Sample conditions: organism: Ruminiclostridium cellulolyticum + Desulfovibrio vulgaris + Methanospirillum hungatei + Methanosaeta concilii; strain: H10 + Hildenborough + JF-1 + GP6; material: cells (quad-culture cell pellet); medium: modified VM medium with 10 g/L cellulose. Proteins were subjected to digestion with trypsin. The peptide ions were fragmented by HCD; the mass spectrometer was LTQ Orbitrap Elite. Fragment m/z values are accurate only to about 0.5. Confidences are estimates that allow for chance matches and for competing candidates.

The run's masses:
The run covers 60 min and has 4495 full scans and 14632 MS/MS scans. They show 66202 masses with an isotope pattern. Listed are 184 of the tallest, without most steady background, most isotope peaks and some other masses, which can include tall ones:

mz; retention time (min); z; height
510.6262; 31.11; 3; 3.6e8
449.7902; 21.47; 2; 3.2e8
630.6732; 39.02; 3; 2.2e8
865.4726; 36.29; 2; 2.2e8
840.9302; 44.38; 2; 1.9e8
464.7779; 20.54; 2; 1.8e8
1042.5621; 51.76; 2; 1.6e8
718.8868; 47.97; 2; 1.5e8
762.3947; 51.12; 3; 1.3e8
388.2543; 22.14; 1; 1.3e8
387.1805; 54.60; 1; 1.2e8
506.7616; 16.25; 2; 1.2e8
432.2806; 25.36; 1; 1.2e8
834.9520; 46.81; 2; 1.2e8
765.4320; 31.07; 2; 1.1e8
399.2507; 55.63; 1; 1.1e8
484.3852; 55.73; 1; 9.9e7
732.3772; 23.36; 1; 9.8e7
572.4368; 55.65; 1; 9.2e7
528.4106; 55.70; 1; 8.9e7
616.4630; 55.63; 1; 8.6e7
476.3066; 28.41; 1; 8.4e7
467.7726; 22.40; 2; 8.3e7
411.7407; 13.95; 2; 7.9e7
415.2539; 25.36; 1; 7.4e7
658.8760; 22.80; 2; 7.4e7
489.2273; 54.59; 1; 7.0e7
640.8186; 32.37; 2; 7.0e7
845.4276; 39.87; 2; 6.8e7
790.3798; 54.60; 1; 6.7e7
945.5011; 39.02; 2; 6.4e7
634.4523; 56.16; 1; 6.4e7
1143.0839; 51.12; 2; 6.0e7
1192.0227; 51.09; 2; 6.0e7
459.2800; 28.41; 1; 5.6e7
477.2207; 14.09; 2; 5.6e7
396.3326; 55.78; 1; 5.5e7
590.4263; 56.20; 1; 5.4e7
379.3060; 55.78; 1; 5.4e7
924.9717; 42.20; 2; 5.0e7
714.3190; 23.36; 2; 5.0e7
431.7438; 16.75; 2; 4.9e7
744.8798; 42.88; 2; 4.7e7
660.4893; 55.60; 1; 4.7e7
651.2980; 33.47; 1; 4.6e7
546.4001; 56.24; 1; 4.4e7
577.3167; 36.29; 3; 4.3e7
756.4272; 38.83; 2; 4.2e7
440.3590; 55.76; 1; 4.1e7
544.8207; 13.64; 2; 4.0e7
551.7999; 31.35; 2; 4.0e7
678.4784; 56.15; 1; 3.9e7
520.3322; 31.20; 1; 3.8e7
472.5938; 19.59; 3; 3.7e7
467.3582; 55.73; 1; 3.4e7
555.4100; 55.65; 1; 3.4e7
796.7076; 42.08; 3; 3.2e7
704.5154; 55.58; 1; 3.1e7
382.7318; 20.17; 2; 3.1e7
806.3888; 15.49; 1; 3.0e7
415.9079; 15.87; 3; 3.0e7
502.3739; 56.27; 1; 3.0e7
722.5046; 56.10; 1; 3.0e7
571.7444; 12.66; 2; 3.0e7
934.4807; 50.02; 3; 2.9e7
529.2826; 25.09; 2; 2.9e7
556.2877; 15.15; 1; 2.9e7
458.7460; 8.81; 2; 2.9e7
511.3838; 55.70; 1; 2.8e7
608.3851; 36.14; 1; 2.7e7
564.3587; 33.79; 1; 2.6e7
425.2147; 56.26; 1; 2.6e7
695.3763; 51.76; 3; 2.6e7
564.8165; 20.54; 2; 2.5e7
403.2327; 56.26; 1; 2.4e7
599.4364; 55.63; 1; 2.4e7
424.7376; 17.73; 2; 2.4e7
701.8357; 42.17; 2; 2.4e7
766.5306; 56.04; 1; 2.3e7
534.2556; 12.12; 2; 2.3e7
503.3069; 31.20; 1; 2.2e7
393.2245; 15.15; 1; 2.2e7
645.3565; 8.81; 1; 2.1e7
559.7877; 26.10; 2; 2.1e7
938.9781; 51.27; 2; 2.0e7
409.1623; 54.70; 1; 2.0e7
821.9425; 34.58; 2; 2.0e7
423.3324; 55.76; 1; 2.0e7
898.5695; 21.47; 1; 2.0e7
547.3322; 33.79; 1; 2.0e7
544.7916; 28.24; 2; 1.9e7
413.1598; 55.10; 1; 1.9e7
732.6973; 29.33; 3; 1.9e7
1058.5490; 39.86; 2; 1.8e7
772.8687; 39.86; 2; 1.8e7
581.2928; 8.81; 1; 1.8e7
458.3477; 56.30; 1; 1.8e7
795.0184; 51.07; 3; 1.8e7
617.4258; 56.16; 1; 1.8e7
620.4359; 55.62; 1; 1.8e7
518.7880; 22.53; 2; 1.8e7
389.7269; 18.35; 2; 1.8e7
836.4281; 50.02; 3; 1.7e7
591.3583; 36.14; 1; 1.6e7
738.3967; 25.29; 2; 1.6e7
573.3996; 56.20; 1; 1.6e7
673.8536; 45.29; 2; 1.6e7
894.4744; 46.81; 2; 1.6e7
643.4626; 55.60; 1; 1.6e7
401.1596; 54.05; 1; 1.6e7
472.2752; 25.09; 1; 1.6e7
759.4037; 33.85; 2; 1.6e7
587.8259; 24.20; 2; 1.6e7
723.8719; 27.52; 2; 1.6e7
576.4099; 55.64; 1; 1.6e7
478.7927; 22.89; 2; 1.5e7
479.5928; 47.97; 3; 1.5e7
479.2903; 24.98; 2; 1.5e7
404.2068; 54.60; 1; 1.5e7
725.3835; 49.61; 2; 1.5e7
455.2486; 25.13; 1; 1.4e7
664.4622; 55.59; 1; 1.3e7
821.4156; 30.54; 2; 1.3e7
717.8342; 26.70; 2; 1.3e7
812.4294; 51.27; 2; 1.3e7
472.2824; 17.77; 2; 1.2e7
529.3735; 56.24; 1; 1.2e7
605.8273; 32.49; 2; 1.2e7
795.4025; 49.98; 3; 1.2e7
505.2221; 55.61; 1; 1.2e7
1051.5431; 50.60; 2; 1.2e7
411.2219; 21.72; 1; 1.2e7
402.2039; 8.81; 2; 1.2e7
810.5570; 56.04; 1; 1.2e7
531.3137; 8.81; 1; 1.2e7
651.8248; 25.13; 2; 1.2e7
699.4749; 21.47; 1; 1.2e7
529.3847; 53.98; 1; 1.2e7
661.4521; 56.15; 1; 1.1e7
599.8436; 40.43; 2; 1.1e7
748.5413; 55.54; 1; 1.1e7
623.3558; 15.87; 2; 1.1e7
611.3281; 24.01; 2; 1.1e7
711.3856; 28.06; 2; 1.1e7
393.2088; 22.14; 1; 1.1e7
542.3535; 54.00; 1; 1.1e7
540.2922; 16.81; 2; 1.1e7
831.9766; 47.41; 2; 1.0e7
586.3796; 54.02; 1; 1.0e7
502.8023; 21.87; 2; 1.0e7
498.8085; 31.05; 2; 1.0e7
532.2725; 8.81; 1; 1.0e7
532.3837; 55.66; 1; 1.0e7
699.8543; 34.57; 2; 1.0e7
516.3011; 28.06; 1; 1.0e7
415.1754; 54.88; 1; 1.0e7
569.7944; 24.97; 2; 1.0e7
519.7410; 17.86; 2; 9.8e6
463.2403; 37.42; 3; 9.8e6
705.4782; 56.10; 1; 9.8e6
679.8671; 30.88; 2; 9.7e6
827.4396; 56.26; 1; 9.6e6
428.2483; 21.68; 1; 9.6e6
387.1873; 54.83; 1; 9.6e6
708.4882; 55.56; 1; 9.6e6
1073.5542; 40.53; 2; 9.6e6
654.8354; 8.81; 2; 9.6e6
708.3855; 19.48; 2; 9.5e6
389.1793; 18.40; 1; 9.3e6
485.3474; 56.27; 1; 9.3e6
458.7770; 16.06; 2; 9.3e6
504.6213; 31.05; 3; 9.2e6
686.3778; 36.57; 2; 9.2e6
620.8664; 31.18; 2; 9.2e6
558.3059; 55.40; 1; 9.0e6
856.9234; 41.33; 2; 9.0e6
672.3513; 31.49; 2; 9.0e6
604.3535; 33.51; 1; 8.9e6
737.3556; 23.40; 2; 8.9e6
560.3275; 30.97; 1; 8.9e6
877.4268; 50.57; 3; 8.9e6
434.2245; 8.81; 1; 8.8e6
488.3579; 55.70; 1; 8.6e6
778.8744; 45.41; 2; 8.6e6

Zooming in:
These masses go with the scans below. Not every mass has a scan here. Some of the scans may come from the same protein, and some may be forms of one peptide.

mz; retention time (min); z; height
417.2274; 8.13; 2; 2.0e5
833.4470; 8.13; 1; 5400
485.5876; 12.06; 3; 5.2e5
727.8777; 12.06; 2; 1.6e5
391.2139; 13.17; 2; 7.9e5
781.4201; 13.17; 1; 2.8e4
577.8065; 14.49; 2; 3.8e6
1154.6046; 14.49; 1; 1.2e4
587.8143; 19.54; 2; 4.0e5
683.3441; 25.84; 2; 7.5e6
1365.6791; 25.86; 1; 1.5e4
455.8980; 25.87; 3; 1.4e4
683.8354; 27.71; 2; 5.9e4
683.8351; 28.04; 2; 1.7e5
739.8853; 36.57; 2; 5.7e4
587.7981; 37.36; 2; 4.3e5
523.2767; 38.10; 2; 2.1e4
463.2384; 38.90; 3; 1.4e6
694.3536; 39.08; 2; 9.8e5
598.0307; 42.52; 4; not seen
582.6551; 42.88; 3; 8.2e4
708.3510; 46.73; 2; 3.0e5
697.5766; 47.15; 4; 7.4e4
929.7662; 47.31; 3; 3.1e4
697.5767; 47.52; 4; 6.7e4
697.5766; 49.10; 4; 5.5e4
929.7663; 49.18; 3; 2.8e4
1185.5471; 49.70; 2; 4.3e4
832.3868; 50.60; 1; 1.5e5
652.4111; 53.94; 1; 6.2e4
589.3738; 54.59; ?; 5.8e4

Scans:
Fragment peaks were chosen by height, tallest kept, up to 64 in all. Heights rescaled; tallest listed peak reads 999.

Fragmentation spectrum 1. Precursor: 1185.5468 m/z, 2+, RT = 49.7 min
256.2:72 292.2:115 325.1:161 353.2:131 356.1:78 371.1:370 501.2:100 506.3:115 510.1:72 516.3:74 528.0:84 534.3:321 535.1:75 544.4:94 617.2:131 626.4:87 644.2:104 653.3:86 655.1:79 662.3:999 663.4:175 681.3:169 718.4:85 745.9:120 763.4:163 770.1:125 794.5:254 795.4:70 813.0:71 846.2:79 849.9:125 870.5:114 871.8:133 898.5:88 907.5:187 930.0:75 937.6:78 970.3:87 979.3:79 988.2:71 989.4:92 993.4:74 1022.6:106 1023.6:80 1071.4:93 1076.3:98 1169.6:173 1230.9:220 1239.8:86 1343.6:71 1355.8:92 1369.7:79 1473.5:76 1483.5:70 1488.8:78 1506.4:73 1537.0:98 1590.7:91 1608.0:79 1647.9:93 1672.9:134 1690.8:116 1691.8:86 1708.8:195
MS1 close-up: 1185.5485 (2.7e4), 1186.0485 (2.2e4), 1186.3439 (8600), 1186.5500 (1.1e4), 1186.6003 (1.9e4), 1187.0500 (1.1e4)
Suggested sequence: unidentified

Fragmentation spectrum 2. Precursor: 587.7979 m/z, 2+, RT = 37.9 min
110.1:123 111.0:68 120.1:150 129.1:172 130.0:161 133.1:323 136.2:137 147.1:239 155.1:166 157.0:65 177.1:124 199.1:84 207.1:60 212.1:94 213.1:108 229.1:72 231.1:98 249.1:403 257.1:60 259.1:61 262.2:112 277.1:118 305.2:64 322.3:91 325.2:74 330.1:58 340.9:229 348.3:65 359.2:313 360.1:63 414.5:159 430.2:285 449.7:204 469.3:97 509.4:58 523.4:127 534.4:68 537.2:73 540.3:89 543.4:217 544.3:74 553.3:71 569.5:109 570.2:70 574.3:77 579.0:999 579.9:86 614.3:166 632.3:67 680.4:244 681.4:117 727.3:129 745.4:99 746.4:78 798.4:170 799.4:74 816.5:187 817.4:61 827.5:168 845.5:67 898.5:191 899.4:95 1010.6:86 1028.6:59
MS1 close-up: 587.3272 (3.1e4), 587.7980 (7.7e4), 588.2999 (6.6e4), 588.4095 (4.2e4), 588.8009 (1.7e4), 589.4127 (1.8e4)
Suggested sequence: EFAFHLAPDK
Assignment confidence: almost certain
Competing matches: none in contention
Peak identities: 110.1 [imm H], 120.1 [imm F], 129.1 [y1-H2O], 147.1 [y1], 249.1 [a2], 259.1 [b2-H2O], 262.2 [y2], 277.1 [b2], 330.1 [b3-H2O], 340.9 [y6(2+)], 348.3 [b3], 359.2 [y3], 360.1 [y3 13C], 414.5 [y7(2+)], 430.2 [y4], 449.7 [y8(2+)], 523.4 [y9(2+)], 543.4 [y5], 544.3 [y5 13C], 579.0 [parent-H2O(2+)], 614.3 [b5-H2O], 632.3 [b5], 680.4 [y6], 681.4 [y6 13C], 727.3 [b6-H2O], 745.4 [b6], 798.4 [b7-H2O], 816.5 [b7], 817.4 [b7 13C], 827.5 [y7], 898.5 [y8], 899.4 [y8 13C], 1010.6 [b9-H2O]

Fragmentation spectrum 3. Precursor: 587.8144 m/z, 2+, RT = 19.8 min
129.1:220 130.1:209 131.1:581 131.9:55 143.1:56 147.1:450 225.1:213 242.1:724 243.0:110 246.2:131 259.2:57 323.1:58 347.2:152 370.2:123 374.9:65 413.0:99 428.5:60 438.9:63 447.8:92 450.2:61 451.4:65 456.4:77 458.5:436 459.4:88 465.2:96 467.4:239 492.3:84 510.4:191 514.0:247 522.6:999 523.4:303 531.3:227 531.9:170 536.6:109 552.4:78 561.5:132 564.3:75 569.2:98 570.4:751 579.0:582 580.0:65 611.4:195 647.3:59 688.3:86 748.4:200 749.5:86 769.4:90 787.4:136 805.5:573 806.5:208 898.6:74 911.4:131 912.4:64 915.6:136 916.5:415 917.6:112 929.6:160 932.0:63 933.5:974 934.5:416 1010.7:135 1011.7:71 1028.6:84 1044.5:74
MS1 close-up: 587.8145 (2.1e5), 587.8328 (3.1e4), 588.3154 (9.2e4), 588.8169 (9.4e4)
Suggested sequence: LQQGHTYTVK
Assignment confidence: almost certain
Competing matches: none in contention
Peak identities: 129.1 [y1-H2O], 147.1 [y1], 225.1 [b2-NH3], 242.1 [b2], 246.2 [y2], 347.2 [y3], 370.2 [b3], 374.9 [y6(2+)], 467.4 [y8(2+)], 492.3 [y4-H2O], 510.4 [y4], 531.3 [y9(2+)], 564.3 [b5], 579.0 [parent-H2O(2+)], 611.4 [y5], 647.3 [b6-H2O], 748.4 [y6], 749.5 [y6 13C], 787.4 [y7-H2O], 805.5 [y7], 806.5 [y7 13C], 911.4 [b8-H2O], 916.5 [y8-NH3], 917.6 [y8-NH3 13C], 929.6 [b8], 933.5 [y8], 934.5 [y8 13C], 1028.6 [b9], 1044.5 [y9-NH3]

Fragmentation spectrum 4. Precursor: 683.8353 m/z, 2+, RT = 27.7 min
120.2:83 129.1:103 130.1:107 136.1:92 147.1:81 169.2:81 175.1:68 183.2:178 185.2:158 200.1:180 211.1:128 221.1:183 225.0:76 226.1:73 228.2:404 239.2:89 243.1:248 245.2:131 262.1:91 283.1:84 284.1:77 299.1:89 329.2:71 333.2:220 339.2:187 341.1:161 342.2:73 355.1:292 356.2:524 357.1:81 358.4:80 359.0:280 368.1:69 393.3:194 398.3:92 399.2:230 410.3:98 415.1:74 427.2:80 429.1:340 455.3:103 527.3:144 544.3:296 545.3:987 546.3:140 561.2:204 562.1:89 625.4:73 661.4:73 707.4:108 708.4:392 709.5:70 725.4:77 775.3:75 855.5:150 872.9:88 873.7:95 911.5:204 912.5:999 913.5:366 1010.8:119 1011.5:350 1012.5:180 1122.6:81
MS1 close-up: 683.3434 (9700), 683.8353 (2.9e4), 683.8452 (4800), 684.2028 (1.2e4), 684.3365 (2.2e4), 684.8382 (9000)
Suggested sequence: LNQVGFYPN[+0.9840]ADK
Assignment confidence: highly likely
Competing matches: none in contention
Peak identities: 120.2 [imm F], 129.1 [y1-H2O], 130.1 [y1-NH3], 136.1 [imm Y], 147.1 [y1], 200.1 [a2], 211.1 [b2-NH3], 228.2 [b2], 245.2 [y2-NH3], 262.1 [y2], 333.2 [y3], 339.2 [b3-NH3], 356.2 [b3], 357.1 [b3 13C], 427.2 [a4], 455.3 [b4], 527.3 [y5-H2O], 545.3 [y5], 546.3 [y5 13C], 708.4 [y6], 709.5 [y6 13C], 855.5 [y7], 912.5 [y8], 913.5 [y8 13C], 1011.5 [y9], 1012.5 [y9 13C], 1122.6 [y10-NH3]

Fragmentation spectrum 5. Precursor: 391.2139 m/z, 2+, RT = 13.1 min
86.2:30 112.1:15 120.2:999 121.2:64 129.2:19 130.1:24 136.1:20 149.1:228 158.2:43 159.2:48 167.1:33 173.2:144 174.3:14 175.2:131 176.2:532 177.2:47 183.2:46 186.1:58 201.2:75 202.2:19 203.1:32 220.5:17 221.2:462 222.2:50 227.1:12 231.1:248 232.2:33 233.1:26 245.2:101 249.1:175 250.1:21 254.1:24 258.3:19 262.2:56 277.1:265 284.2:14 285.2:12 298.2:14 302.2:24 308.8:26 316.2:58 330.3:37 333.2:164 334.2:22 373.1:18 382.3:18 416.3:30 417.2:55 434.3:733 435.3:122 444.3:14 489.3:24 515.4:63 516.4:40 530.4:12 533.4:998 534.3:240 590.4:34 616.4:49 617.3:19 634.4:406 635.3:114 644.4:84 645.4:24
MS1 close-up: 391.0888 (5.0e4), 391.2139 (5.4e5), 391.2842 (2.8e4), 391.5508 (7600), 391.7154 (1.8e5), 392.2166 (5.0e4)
Suggested sequence: FTVTASR
Assignment confidence: almost certain
Competing matches: none in contention
Peak identities: 158.2 [y1-NH3], 175.2 [y1], 221.2 [a2], 231.1 [b2-H2O], 245.2 [y2-NH3], 249.1 [b2], 262.2 [y2], 316.2 [y3-NH3], 330.3 [b3-H2O], 333.2 [y3], 416.3 [y4-H2O], 417.2 [y4-NH3], 434.3 [y4], 435.3 [y4 13C], 515.4 [y5-H2O], 533.4 [y5], 534.3 [y5 13C], 616.4 [y6-H2O], 634.4 [y6], 635.3 [y6 13C]

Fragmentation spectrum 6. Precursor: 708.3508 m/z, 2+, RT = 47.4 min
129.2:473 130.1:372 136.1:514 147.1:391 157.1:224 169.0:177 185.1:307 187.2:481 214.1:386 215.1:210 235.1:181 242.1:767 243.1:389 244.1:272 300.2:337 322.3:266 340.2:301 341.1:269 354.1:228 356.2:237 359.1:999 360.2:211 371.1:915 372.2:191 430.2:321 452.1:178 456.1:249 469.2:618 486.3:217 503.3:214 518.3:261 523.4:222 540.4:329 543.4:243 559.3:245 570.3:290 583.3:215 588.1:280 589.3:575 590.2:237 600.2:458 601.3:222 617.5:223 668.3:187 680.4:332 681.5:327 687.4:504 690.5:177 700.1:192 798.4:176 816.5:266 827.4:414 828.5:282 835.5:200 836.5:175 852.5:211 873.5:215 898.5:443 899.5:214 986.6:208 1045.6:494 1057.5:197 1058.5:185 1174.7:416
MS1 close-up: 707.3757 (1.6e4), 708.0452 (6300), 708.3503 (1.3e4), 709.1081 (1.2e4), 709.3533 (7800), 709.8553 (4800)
Against scan 2, the neutral mass is about 241.11 Da heavier. The peaks in common include that scan's y1, y3, y4, y5, y6, y7, y8 and y9(2+). Moved by the same mass: that scan's b2 to 518.3 (b4 here), b3 to 589.3 (b5 here), b5 to 873.5 (b7 here), b6 to 986.6 (b8 here), b7 to 1057.5 (b9 here).
Suggested sequence: [+27.9949]-NVEFAFHLAPDK
Assignment confidence: highly likely
Competing matches: none in contention
Peak identities: 129.2 [y1-H2O], 147.1 [y1], 214.1 [a2], 242.1 [b2], 354.1 [b3-NH3], 359.1 [y3], 360.2 [y3 13C], 371.1 [b3], 372.2 [b3 13C], 430.2 [y4], 518.3 [b4], 523.4 [y9(2+)], 543.4 [y5], 589.3 [b5], 590.2 [b5 13C], 680.4 [y6], 827.4 [y7], 828.5 [y7 13C], 873.5 [b7], 898.5 [y8], 899.5 [y8 13C], 986.6 [b8], 1045.6 [y9], 1057.5 [b9], 1174.7 [y10]

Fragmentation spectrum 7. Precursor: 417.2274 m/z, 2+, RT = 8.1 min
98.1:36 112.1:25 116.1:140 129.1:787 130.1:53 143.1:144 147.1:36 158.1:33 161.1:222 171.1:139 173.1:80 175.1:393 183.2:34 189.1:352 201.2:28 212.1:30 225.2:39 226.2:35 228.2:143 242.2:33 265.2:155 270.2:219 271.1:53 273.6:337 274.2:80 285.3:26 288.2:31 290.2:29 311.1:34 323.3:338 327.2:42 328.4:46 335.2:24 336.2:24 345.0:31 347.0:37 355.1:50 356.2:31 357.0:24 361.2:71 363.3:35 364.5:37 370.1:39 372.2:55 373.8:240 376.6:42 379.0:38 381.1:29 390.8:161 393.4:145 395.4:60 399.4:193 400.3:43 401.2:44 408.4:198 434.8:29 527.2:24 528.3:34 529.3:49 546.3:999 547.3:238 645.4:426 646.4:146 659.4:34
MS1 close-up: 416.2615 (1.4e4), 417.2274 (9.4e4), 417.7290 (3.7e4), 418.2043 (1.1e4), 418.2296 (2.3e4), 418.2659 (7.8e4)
Suggested sequence: STVKGADR
Assignment confidence: almost certain
Competing matches: none in contention
Peak identities: 158.1 [y1-NH3], 161.1 [a2], 171.1 [b2-H2O], 175.1 [y1], 189.1 [b2], 270.2 [b3-H2O], 273.6 [y5(2+)], 288.2 [b3], 290.2 [y2], 323.3 [y6(2+)], 361.2 [y3], 373.8 [y7(2+)], 401.2 [y4-NH3], 408.4 [parent-H2O(2+)], 528.3 [y5-H2O], 529.3 [y5-NH3], 546.3 [y5], 547.3 [y5 13C], 645.4 [y6], 646.4 [y6 13C], 659.4 [b7]

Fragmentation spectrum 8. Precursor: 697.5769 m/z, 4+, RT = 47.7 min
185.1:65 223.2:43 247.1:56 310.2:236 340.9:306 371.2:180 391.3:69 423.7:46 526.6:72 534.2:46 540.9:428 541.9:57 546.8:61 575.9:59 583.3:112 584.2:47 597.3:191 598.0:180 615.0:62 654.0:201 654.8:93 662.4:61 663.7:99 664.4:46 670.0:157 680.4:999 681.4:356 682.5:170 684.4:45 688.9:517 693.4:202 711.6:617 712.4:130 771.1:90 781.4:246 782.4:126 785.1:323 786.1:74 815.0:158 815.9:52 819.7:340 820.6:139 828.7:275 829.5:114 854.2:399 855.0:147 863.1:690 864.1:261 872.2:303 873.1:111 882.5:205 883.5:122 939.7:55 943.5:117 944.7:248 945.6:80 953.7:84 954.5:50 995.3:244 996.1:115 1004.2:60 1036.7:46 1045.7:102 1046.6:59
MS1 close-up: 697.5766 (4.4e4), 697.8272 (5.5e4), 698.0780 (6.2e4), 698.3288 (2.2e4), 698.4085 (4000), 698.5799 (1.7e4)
Suggested sequence: GADRASGDNVHIIDFSSYTTPGTDYK
Assignment confidence: almost certain
Competing matches: none in contention
Peak identities: 310.2 [y2], 340.9 [y6(2+)], 391.3 [y7(2+)], 540.9 [b11(2+)], 583.3 [y5], 584.2 [y5 13C], 597.3 [b7-H2O or b12(2+)], 654.0 [b13(2+)], 662.4 [y6-H2O], 670.0 [b19(3+)], 680.4 [y6], 681.4 [y6 13C], 693.4 [parent-H2O(4+)], 711.6 [b14(2+)], 781.4 [y7], 782.4 [y7 13C], 785.1 [b15(2+)], 819.7 [b16-H2O(2+)], 828.7 [b16(2+)], 854.2 [y15(2+)], 863.1 [b17-H2O(2+)], 872.2 [b17(2+)], 882.5 [y8], 883.5 [y8 13C], 943.5 [b10], 944.7 [b18-H2O(2+)], 953.7 [b18(2+)], 1004.2 [b19(2+)], 1045.7 [y9 or b20-H2O(2+)]

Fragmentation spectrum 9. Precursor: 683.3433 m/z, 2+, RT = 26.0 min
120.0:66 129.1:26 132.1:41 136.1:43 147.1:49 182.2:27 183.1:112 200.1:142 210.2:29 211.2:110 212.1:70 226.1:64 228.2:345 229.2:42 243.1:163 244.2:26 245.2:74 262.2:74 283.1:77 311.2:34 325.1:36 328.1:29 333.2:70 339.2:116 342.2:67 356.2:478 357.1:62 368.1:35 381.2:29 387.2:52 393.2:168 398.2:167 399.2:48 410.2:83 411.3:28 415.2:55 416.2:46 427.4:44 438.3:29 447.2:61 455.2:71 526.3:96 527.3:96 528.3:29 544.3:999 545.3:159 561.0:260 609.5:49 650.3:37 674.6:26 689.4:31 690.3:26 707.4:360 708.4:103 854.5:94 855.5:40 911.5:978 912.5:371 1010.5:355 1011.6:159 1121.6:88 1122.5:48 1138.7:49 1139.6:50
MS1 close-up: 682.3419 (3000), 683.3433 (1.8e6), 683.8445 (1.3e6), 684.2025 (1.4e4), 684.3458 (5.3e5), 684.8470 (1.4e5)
Relative to scan 4, this peptide measures about 0.98 Da lighter. Recurring here: that scan's b2, b3, b4, y1, y2 and y3.
Suggested sequence: LNQVGFYPNADK
Assignment confidence: almost certain
Competing matches: none in contention
Peak identities: 120.0 [imm F], 129.1 [y1-H2O], 136.1 [imm Y], 147.1 [y1], 200.1 [a2], 210.2 [b2-H2O], 211.2 [b2-NH3], 228.2 [b2], 245.2 [y2-NH3], 262.2 [y2], 328.1 [a3], 333.2 [y3], 339.2 [b3-NH3], 356.2 [b3], 357.1 [b3 13C], 427.4 [a4], 438.3 [b4-NH3], 447.2 [y4], 455.2 [b4], 526.3 [y5-H2O], 527.3 [y5-NH3], 528.3 [y5-NH3 13C], 544.3 [y5], 545.3 [y5 13C], 561.0 [y10-H2O(2+)], 689.4 [y6-H2O], 707.4 [y6], 708.4 [y6 13C], 854.5 [y7], 855.5 [y7 13C], 911.5 [y8], 912.5 [y8 13C], 1010.5 [y9], 1011.6 [y9 13C], 1121.6 [y10-NH3], 1122.5 [y10-NH3 13C], 1138.7 [y10]

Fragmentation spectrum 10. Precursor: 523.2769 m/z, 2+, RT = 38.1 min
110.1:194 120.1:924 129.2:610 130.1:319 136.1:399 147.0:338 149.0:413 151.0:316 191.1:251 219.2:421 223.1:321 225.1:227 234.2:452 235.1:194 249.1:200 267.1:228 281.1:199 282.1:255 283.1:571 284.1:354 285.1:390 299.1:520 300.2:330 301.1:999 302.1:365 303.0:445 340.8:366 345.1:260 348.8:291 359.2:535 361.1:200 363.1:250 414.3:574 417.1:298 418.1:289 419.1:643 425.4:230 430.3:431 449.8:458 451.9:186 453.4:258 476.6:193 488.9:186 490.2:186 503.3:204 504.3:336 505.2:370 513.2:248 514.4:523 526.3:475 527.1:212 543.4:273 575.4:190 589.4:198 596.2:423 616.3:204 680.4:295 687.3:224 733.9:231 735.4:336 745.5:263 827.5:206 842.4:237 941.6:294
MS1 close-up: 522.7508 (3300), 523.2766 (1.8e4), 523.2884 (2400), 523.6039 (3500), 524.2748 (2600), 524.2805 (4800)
Relative to scan 2, this peptide measures about 129.04 Da lighter. Recurring here: that scan's y3, y4, y5, y6, y6(2+), y7, y7(2+) and y8(2+). Moved by the same mass: that scan's b3 to 219.2 (b2 here), b5 to 503.3 (b4 here), b6 to 616.3 (b5 here), b7 to 687.3 (b6 here).
Suggested sequence: FAFHLAPDK
Assignment confidence: almost certain
Competing matches: none in contention
Peak identities: 110.1 [imm H], 129.2 [y1-H2O], 147.0 [y1], 191.1 [a2], 219.2 [b2], 340.8 [y6(2+)], 359.2 [y3], 414.3 [y7(2+)], 430.3 [y4], 449.8 [y8(2+)], 503.3 [b4], 514.4 [parent-H2O(2+)], 543.4 [y5], 616.3 [b5], 680.4 [y6], 687.3 [b6], 827.5 [y7]

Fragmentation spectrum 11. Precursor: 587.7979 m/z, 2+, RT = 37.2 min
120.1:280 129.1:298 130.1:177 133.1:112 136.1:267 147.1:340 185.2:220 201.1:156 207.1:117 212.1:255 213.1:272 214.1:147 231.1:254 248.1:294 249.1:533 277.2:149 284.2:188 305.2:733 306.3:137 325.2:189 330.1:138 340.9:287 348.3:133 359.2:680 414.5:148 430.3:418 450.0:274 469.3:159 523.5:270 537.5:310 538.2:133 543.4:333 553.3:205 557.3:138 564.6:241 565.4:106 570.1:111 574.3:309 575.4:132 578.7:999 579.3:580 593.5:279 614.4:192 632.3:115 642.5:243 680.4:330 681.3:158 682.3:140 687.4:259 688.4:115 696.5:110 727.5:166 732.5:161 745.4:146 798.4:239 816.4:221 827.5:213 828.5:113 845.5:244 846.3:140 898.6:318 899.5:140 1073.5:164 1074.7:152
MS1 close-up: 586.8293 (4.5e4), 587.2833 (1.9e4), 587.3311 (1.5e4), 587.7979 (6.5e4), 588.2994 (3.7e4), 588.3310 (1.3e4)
Same precursor as scan 2. Recurring here: that scan's y5, y6, y6(2+), y7, y7(2+), y8, y8(2+) and y9(2+).
Suggested sequence: EFAFHLAPDK
Assignment confidence: almost certain
Competing matches: none in contention
Peak identities: 120.1 [imm F], 129.1 [y1-H2O], 147.1 [y1], 249.1 [a2], 277.2 [b2], 330.1 [b3-H2O], 340.9 [y6(2+)], 348.3 [b3], 359.2 [y3], 414.5 [y7(2+)], 430.3 [y4], 450.0 [y8(2+)], 523.5 [y9(2+)], 543.4 [y5], 578.7 [parent-H2O(2+)], 614.4 [b5-H2O], 632.3 [b5], 680.4 [y6], 681.3 [y6 13C], 727.5 [b6-H2O], 745.4 [b6], 798.4 [b7-H2O], 816.4 [b7], 827.5 [y7], 828.5 [y7 13C], 898.6 [y8], 899.5 [y8 13C]

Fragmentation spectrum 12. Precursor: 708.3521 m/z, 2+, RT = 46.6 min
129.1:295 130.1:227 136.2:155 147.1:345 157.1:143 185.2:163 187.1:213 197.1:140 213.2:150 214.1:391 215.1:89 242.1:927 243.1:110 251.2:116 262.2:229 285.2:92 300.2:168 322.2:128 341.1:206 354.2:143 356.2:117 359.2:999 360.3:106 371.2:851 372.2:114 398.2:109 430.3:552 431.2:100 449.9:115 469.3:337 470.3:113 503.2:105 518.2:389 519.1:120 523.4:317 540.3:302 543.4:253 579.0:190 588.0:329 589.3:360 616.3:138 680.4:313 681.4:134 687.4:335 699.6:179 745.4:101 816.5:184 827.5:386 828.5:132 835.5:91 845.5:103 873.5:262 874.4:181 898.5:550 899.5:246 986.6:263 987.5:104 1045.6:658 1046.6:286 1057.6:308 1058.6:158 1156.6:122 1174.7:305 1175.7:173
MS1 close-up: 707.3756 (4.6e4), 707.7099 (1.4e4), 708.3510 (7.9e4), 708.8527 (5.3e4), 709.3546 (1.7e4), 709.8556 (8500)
Same precursor as scan 6. The peaks in common include that scan's y4, y5, y6, y7, y8, y9, y9(2+) and y10.
Suggested sequence: [+27.9949]-NVEFAFHLAPDK
Assignment confidence: highly likely
Competing matches: none in contention
Peak identities: 129.1 [y1-H2O], 147.1 [y1], 214.1 [a2], 242.1 [b2], 262.2 [y2], 354.2 [b3-NH3], 359.2 [y3], 360.3 [y3 13C], 371.2 [b3], 372.2 [b3 13C], 430.3 [y4], 431.2 [y4 13C], 449.9 [y8(2+)], 518.2 [b4], 519.1 [b4 13C], 523.4 [y9(2+)], 543.4 [y5], 588.0 [y10(2+)], 589.3 [b5], 680.4 [y6], 681.4 [y6 13C], 699.6 [parent-H2O(2+)], 827.5 [y7], 828.5 [y7 13C], 845.5 [a7], 873.5 [b7], 874.4 [b7 13C], 898.5 [y8], 899.5 [y8 13C], 986.6 [b8], 987.5 [b8 13C], 1045.6 [y9], 1046.6 [y9 13C], 1057.6 [b9], 1058.6 [b9 13C], 1156.6 [y10-H2O], 1174.7 [y10], 1175.7 [y10 13C]

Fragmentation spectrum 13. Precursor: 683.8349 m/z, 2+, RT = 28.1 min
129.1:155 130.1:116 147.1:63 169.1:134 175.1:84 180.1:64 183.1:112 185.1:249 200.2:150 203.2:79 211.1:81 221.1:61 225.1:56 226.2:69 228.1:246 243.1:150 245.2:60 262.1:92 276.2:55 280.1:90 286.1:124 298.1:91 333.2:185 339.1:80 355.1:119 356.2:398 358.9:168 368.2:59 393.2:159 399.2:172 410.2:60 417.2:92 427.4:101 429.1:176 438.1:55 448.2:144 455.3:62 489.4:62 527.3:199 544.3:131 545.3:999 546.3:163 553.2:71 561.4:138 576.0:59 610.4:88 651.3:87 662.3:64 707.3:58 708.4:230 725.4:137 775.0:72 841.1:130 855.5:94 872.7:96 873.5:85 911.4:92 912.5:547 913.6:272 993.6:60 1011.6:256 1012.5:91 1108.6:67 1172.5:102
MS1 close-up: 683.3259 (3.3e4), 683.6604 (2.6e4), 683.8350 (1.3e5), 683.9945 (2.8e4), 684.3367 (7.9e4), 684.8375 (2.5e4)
The same precursor as scan 4 and at about the same time. The peaks in common include scan 4's y1, y2, y3, y5, y6, y7, y8 and y9.
Suggested sequence: LNQVGFYPN[+0.9840]ADK
Assignment confidence: almost certain
Competing matches: none in contention
Peak identities: 129.1 [y1-H2O], 147.1 [y1], 200.2 [a2], 211.1 [b2-NH3], 228.1 [b2], 245.2 [y2-NH3], 262.1 [y2], 333.2 [y3], 339.1 [b3-NH3], 356.2 [b3], 438.1 [b4-NH3], 448.2 [y4], 455.3 [b4], 527.3 [y5-H2O], 545.3 [y5], 546.3 [y5 13C], 708.4 [y6], 855.5 [y7], 912.5 [y8], 913.6 [y8 13C], 993.6 [y9-H2O], 1011.6 [y9], 1012.5 [y9 13C]

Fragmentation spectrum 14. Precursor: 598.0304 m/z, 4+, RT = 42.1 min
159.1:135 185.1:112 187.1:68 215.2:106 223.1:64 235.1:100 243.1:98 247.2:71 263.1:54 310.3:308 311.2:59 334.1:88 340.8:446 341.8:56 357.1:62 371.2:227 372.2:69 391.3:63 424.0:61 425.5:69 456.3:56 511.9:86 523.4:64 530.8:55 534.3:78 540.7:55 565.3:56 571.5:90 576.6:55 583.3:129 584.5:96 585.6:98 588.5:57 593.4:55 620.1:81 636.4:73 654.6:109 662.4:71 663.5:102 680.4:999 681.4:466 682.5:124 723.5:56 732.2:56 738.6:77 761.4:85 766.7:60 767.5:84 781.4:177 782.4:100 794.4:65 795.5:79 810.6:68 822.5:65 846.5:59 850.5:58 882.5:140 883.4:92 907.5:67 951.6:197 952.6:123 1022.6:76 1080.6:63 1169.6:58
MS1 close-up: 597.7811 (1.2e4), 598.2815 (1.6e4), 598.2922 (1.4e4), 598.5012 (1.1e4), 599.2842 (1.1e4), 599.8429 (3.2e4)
Suggested sequence: ASGDNVHIIDFSSYTTPGTDYK via the M+1 peak
Assignment confidence: almost certain
Competing matches: none in contention
Peak identities: 159.1 [b2], 310.3 [y2], 340.8 [y6(2+)], 391.3 [y7(2+)], 511.9 [b10(2+)], 523.4 [y9(2+)], 565.3 [y5-H2O], 583.3 [y5], 585.6 [b11(2+)], 620.1 [b12-H2O(2+)], 662.4 [y6-H2O], 663.5 [b13-H2O(2+)], 680.4 [y6], 781.4 [y7], 782.4 [y7 13C], 794.4 [b8], 795.5 [b15-H2O(2+)], 882.5 [y8], 883.4 [y8 13C], 907.5 [b9], 1022.6 [b10], 1169.6 [b11]

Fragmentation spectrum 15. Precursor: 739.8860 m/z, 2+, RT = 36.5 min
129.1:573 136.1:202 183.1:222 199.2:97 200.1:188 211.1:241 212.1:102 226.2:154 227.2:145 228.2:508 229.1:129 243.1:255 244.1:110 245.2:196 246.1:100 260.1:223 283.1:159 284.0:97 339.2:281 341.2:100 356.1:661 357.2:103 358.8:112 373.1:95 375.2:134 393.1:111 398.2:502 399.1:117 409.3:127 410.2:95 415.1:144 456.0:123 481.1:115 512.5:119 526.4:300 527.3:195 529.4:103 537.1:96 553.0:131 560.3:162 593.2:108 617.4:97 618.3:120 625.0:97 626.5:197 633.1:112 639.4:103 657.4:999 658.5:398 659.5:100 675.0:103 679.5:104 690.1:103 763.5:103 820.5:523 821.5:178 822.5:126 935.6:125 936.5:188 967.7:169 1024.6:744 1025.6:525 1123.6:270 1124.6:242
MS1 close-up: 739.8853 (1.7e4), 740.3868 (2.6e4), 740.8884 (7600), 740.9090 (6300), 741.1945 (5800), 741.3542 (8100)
Against scan 9, the neutral mass is about 113.09 Da heavier. The peaks in common include scan 9's b2 and b3. Shifted by that mass: scan 9's y1 to 260.1 (y2 here), y2 to 375.2 (y3 here), y4 to 560.3 (y5 here), y5 to 657.4 (y6 here), y6 to 820.5 (y7 here).
Suggested sequence: LNQVGFYPNADKI
Assignment confidence: almost certain
Competing matches: none in contention
Peak identities: 136.1 [imm Y], 200.1 [a2], 211.1 [b2-NH3], 228.2 [b2], 260.1 [y2], 339.2 [b3-NH3], 356.1 [b3], 357.2 [b3 13C], 375.2 [y3], 560.3 [y5], 626.5 [y11(2+)], 639.4 [y6-H2O], 657.4 [y6], 658.5 [y6 13C], 820.5 [y7], 821.5 [y7 13C], 967.7 [y8], 1024.6 [y9], 1025.6 [y9 13C], 1123.6 [y10], 1124.6 [y10 13C]

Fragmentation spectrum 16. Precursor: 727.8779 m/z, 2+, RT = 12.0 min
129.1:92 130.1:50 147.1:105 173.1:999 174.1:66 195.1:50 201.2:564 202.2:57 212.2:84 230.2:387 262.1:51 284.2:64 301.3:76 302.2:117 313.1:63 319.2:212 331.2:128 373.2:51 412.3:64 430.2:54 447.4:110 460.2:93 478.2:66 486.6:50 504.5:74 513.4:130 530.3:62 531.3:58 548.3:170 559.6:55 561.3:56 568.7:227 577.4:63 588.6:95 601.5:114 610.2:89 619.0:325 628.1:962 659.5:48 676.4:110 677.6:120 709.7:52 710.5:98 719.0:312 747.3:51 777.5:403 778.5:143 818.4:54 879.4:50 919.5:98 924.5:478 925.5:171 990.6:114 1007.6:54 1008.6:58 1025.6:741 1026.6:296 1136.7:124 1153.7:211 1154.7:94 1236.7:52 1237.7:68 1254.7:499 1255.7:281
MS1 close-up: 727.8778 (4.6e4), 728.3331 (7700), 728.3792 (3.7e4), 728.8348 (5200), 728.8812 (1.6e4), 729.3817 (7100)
Suggested sequence: TVTQTFTQTKGDK
Assignment confidence: almost certain
Competing matches: none in contention
Peak identities: 129.1 [y1-H2O], 147.1 [y1], 173.1 [a2], 201.2 [b2], 262.1 [y2], 284.2 [b3-H2O], 301.3 [y3-H2O], 302.2 [b3], 319.2 [y3], 412.3 [b4-H2O], 447.4 [y4], 513.4 [b5-H2O or y9(2+)], 530.3 [y5-H2O], 548.3 [y5], 577.4 [y10(2+)], 619.0 [y11-H2O(2+)], 628.1 [y11(2+)], 659.5 [y6-NH3], 676.4 [y6], 677.6 [y12(2+)], 719.0 [parent-H2O(2+)], 777.5 [y7], 778.5 [y7 13C], 879.4 [a8], 924.5 [y8], 925.5 [y8 13C], 990.6 [b9-H2O], 1007.6 [y9-H2O], 1025.6 [y9], 1026.6 [y9 13C], 1136.7 [b10], 1153.7 [y10], 1154.7 [y10 13C], 1236.7 [y11-H2O], 1237.7 [y11-NH3], 1254.7 [y11], 1255.7 [y11 13C]

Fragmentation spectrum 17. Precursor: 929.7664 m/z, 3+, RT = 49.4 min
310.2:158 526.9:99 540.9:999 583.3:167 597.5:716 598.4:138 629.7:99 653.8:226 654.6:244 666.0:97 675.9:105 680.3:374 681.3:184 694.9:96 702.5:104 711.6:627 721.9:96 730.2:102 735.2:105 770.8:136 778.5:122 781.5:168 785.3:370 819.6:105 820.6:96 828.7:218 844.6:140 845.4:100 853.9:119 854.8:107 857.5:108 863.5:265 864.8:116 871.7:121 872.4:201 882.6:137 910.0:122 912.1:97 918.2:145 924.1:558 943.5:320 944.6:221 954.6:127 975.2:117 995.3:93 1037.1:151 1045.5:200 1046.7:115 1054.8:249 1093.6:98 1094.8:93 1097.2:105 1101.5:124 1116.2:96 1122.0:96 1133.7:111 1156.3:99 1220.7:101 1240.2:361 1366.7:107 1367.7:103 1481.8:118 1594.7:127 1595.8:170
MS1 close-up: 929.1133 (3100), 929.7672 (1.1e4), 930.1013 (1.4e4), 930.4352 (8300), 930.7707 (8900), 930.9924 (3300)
The same neutral mass as scan 8, in a different charge state, but 2 min later. Recurring here: scan 8's b14(2+), b15(2+), b16(2+), y2, y5, y6, y7 and y8.
Suggested sequence: GADRASGDNVHIIDFSSYTTPGTDYK
Assignment confidence: almost certain
Competing matches: none in contention
Peak identities: 310.2 [y2], 540.9 [b11(2+)], 583.3 [y5], 597.5 [b12(2+)], 653.8 [b13(2+)], 680.3 [y6], 681.3 [y6 13C], 702.5 [b14-H2O(2+)], 711.6 [b14(2+)], 781.5 [y7], 785.3 [b15(2+)], 819.6 [b16-H2O(2+)], 828.7 [b16(2+)], 882.6 [y8], 924.1 [parent-H2O(3+)], 943.5 [b10], 944.6 [b10 13C], 995.3 [b19-H2O(2+)], 1045.5 [y9], 1054.8 [b20(2+)], 1366.7 [y12], 1367.7 [y12 13C], 1594.7 [y14]

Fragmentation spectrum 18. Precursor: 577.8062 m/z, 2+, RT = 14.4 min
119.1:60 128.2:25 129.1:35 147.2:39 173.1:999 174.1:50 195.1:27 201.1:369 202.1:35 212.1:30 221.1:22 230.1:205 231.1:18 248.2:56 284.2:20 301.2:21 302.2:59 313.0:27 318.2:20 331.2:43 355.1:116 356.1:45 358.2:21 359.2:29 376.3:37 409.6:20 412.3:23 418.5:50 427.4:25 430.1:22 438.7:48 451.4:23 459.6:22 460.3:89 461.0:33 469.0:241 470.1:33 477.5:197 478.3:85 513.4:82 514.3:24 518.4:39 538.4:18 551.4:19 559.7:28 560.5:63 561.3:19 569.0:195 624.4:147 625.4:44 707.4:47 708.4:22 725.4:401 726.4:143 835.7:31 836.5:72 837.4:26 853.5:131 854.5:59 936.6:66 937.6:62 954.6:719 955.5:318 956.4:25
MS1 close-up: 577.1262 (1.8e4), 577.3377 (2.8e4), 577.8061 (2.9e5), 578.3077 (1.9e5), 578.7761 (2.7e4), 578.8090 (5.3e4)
Against scan 16, this peptide measures about 300.14 Da lighter. Shared peaks include that scan's b2, b3 and y1. Moved by the same mass: scan 16's y5 to 248.2 (y2 here), y6 to 376.3 (y3 here), y8 to 624.4 (y5 here), y9 to 725.4 (y6 here), y10 to 853.5 (y7 here).
Suggested sequence: TVTQTFTQTK
Assignment confidence: almost certain
Competing matches: none in contention
Peak identities: 129.1 [y1-H2O], 147.2 [y1], 173.1 [a2], 201.1 [b2], 248.2 [y2], 284.2 [b3-H2O], 302.2 [b3], 358.2 [y3-H2O], 359.2 [y3-NH3], 376.3 [y3], 412.3 [b4-H2O], 427.4 [y7(2+)], 460.3 [y4-NH3], 469.0 [y8-H2O(2+)], 477.5 [y4 or y8(2+)], 513.4 [b5-H2O], 569.0 [parent-H2O(2+)], 624.4 [y5], 625.4 [y5 13C], 707.4 [y6-H2O], 725.4 [y6], 726.4 [y6 13C], 836.5 [y7-NH3], 837.4 [y7-NH3 13C], 853.5 [y7], 854.5 [y7 13C], 936.6 [y8-H2O], 954.6 [y8], 955.5 [y8 13C]

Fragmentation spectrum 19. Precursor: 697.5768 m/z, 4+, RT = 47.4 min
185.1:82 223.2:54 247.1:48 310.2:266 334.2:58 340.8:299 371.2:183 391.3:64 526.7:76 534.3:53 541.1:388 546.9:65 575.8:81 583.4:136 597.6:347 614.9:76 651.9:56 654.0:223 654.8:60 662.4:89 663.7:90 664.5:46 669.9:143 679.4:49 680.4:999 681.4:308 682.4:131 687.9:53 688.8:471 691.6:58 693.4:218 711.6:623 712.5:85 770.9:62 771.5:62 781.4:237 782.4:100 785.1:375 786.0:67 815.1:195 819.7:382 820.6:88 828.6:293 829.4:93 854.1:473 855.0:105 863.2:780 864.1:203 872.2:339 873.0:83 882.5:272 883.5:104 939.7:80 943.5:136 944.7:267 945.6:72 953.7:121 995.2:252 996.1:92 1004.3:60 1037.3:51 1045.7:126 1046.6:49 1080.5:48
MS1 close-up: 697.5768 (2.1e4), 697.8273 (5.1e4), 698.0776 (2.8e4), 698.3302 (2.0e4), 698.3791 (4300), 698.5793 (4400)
The same precursor as scan 8 and at about the same time. Shared peaks include that scan's b19(3+), y2, y5, y6, y6(2+), y7, y7(2+) and y8.
Suggested sequence: GADRASGDNVHIIDFSSYTTPGTDYK
Assignment confidence: almost certain
Competing matches: none in contention
Peak identities: 310.2 [y2], 340.8 [y6(2+)], 391.3 [y7(2+)], 541.1 [b11(2+)], 583.4 [y5], 597.6 [b12(2+)], 654.0 [b13(2+)], 662.4 [y6-H2O], 669.9 [b19(3+)], 680.4 [y6], 681.4 [y6 13C], 693.4 [parent-H2O(4+)], 711.6 [b14(2+)], 781.4 [y7], 782.4 [y7 13C], 785.1 [b15(2+)], 828.6 [b16(2+)], 863.2 [b17-H2O(2+)], 872.2 [b17(2+)], 882.5 [y8], 883.5 [y8 13C], 943.5 [b10], 944.7 [b18-H2O(2+)], 953.7 [b18(2+)], 995.2 [b19-H2O(2+)], 1004.3 [b19(2+)], 1045.7 [b20-H2O(2+) or y9], 1080.5 [b11]

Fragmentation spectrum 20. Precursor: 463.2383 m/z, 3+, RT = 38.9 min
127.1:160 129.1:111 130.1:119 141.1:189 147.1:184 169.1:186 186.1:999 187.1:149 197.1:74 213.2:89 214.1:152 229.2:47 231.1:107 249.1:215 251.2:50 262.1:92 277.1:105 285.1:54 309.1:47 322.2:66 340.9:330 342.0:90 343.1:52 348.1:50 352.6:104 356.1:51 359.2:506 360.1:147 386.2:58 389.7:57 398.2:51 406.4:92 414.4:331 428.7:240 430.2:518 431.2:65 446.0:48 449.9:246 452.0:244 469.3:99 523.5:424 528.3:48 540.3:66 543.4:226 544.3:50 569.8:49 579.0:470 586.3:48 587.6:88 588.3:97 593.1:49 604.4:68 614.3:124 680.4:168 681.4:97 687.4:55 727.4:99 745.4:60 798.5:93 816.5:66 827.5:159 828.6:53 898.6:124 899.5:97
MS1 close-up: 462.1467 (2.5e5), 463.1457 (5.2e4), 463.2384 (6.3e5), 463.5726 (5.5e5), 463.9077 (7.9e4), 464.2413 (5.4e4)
Compared with scan 6, this peptide measures about 27.99 Da lighter. The peaks in common include scan 6's y1, y3, y4, y5, y6, y7, y8 and y9(2+). Shifted by that mass: that scan's b2 to 214.1.
Suggested sequence: NVEFAFHLAPDK
Assignment confidence: almost certain
Competing matches: none in contention
Peak identities: 129.1 [y1-H2O], 130.1 [y1-NH3], 147.1 [y1], 186.1 [a2], 197.1 [b2-NH3], 214.1 [b2], 262.1 [y2], 340.9 [y6(2+)], 359.2 [y3], 360.1 [y3 13C], 414.4 [y7(2+)], 430.2 [y4], 431.2 [y4 13C], 449.9 [y8(2+)], 523.5 [y9(2+)], 543.4 [y5], 579.0 [y10-H2O(2+)], 588.3 [y10(2+)], 680.4 [y6], 681.4 [y6 13C], 827.5 [y7], 828.6 [y7 13C], 898.6 [y8]

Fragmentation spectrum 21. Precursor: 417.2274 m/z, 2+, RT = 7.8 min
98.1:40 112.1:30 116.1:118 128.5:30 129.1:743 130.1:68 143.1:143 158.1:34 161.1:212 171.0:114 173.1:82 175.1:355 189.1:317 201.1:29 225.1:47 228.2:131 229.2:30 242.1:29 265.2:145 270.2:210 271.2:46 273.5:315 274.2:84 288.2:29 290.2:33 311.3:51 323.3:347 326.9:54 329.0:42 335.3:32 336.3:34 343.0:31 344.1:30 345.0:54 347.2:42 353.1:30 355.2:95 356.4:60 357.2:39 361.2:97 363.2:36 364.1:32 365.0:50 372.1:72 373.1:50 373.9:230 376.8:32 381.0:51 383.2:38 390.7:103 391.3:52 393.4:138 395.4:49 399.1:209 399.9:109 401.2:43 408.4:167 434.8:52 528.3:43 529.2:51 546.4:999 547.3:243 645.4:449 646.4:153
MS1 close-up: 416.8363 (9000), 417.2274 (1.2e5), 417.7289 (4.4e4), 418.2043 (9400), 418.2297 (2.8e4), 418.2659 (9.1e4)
The same precursor as scan 7 and at about the same time. The peaks in common include that scan's y1, y2, y3, y5, y5(2+), y6, y6(2+) and y7(2+).
Suggested sequence: STVKGADR
Assignment confidence: almost certain
Competing matches: none in contention
Peak identities: 158.1 [y1-NH3], 161.1 [a2], 171.0 [b2-H2O], 175.1 [y1], 189.1 [b2], 270.2 [b3-H2O], 273.5 [y5(2+)], 288.2 [b3], 290.2 [y2], 323.3 [y6(2+)], 361.2 [y3], 373.9 [y7(2+)], 401.2 [y4-NH3], 408.4 [parent-H2O(2+)], 528.3 [y5-H2O], 529.2 [y5-NH3], 546.4 [y5], 547.3 [y5 13C], 645.4 [y6], 646.4 [y6 13C]

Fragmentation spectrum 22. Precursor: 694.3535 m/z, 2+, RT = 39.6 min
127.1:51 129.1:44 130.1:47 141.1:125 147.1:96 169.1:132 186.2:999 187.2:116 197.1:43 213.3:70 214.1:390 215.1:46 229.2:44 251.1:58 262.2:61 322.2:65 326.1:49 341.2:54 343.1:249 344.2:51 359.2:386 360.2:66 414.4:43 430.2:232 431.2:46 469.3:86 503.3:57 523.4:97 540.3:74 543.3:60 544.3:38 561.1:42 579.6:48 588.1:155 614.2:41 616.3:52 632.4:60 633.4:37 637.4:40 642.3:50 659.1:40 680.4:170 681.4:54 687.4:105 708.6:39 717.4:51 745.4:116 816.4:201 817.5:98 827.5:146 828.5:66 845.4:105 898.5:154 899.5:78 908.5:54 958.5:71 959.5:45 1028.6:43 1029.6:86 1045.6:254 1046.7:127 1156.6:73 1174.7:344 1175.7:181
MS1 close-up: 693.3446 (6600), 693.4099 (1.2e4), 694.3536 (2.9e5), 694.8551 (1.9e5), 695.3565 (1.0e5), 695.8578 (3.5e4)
Same neutral mass as scan 20, in a different charge state. Recurring here: that scan's y2, y3, y4, y6, y7, y8, y9(2+) and y10(2+).
Suggested sequence: NVEFAFHLAPDK
Assignment confidence: almost certain
Competing matches: none in contention
Peak identities: 129.1 [y1-H2O], 130.1 [y1-NH3], 147.1 [y1], 186.2 [a2], 197.1 [b2-NH3], 214.1 [b2], 262.2 [y2], 326.1 [b3-NH3], 341.2 [y3-H2O], 343.1 [b3], 359.2 [y3], 360.2 [y3 13C], 430.2 [y4], 431.2 [y4 13C], 523.4 [y9(2+)], 588.1 [y10(2+)], 637.4 [y11(2+)], 680.4 [y6], 681.4 [y6 13C], 827.5 [y7], 845.4 [b7], 898.5 [y8], 899.5 [y8 13C], 958.5 [b8], 959.5 [b8 13C], 1028.6 [y9-NH3], 1029.6 [b9], 1045.6 [y9], 1046.7 [y9 13C], 1156.6 [y10-H2O], 1174.7 [y10], 1175.7 [y10 13C]

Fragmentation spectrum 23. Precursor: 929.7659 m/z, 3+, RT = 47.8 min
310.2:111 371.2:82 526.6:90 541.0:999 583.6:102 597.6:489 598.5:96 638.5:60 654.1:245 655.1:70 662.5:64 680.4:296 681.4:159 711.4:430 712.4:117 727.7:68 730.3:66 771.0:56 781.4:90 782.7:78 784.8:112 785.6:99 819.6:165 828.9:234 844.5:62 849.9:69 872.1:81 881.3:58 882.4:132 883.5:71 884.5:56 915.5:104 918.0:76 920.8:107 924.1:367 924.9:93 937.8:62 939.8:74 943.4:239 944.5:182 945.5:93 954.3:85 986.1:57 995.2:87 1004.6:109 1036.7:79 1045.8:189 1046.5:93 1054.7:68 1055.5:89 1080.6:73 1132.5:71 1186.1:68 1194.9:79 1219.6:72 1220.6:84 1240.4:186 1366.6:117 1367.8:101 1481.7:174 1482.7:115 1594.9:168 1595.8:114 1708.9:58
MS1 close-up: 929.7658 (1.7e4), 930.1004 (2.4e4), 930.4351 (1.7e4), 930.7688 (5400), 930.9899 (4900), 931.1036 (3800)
Same precursor as scan 17, but 2 min earlier. Shared peaks include that scan's b15(2+), b20(2+), y2, y6, y7, y8, y12 and y14.
Suggested sequence: GADRASGDNVHIIDFSSYTTPGTDYK
Assignment confidence: almost certain
Competing matches: none in contention
Peak identities: 310.2 [y2], 541.0 [b11(2+)], 597.6 [b12(2+)], 654.1 [b13(2+)], 662.5 [y6-H2O], 680.4 [y6], 681.4 [y6 13C], 711.4 [b14(2+)], 730.3 [b8], 781.4 [y7], 784.8 [b15(2+)], 819.6 [b16-H2O(2+)], 844.5 [b9], 872.1 [b17(2+)], 882.4 [y8], 883.5 [y8 13C], 915.5 [a10], 924.1 [parent-H2O(3+)], 943.4 [b10], 944.5 [b10 13C], 995.2 [b19-H2O(2+)], 1045.8 [b20-H2O(2+) or y9], 1054.7 [b20(2+)], 1080.6 [b11], 1132.5 [y10], 1194.9 [y22(2+)], 1219.6 [y11], 1366.6 [y12], 1367.8 [y12 13C], 1481.7 [y13], 1482.7 [y13 13C], 1594.9 [y14], 1595.8 [y14 13C]

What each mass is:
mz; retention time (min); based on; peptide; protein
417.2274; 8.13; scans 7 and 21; STVKGADR; Glucanase (B8I7V4)
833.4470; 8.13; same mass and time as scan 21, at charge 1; STVKGADR; Glucanase (B8I7V4)
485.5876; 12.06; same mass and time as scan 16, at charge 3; TVTQTFTQTKGDK; Glucanase (B8I7V4)
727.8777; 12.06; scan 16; TVTQTFTQTKGDK; Glucanase (B8I7V4)
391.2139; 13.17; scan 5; FTVTASR; Glucanase (B8I7V4)
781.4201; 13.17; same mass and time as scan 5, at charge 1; FTVTASR; Glucanase (B8I7V4)
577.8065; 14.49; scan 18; TVTQTFTQTK; Glucanase (B8I7V4)
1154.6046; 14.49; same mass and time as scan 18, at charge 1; TVTQTFTQTK; Glucanase (B8I7V4)
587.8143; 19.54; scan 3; LQQGHTYTVK; Glucanase (B8I7V4)
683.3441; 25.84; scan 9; LNQVGFYPNADK; Glucanase (B8I7V4)
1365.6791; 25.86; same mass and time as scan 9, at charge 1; LNQVGFYPNADK; Glucanase (B8I7V4)
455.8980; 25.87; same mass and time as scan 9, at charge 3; LNQVGFYPNADK; Glucanase (B8I7V4)
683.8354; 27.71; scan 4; LNQVGFYPN[+0.9840]ADK; Glucanase (B8I7V4)
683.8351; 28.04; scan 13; LNQVGFYPN[+0.9840]ADK; Glucanase (B8I7V4)
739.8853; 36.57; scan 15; LNQVGFYPNADKI; Glucanase (B8I7V4)
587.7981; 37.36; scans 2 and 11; EFAFHLAPDK; Glucanase (B8I7V4)
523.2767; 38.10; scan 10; FAFHLAPDK; Glucanase (B8I7V4)
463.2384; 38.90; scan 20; NVEFAFHLAPDK; Glucanase (B8I7V4)
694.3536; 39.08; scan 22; NVEFAFHLAPDK; Glucanase (B8I7V4)
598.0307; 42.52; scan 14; ASGDNVHIIDFSSYTTPGTDYK via the M+1 peak; Glucanase (B8I7V4)
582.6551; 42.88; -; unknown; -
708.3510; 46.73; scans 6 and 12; [+27.9949]-NVEFAFHLAPDK; Glucanase (B8I7V4)
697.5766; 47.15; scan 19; GADRASGDNVHIIDFSSYTTPGTDYK; Glucanase (B8I7V4)
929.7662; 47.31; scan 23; GADRASGDNVHIIDFSSYTTPGTDYK; Glucanase (B8I7V4)
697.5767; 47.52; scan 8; GADRASGDNVHIIDFSSYTTPGTDYK; Glucanase (B8I7V4)
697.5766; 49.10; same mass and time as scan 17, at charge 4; GADRASGDNVHIIDFSSYTTPGTDYK; Glucanase (B8I7V4)
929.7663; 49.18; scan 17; GADRASGDNVHIIDFSSYTTPGTDYK; Glucanase (B8I7V4)
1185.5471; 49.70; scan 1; unknown; -
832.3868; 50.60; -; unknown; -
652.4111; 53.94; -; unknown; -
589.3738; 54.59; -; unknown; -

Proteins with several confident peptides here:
- Scans 2, 3, 4, 5, 6, 7, 8, 9, 10, 11, 12, 13, 14, 15, 16, 17, 18, 19, 20, 21, 22 and 23: 12 peptides of Glucanase (Ccel_0732, B8I7V4). These scans cover residues 96-112, 149-161, 163-174, 218-230 and 258-287 of its 885 residues.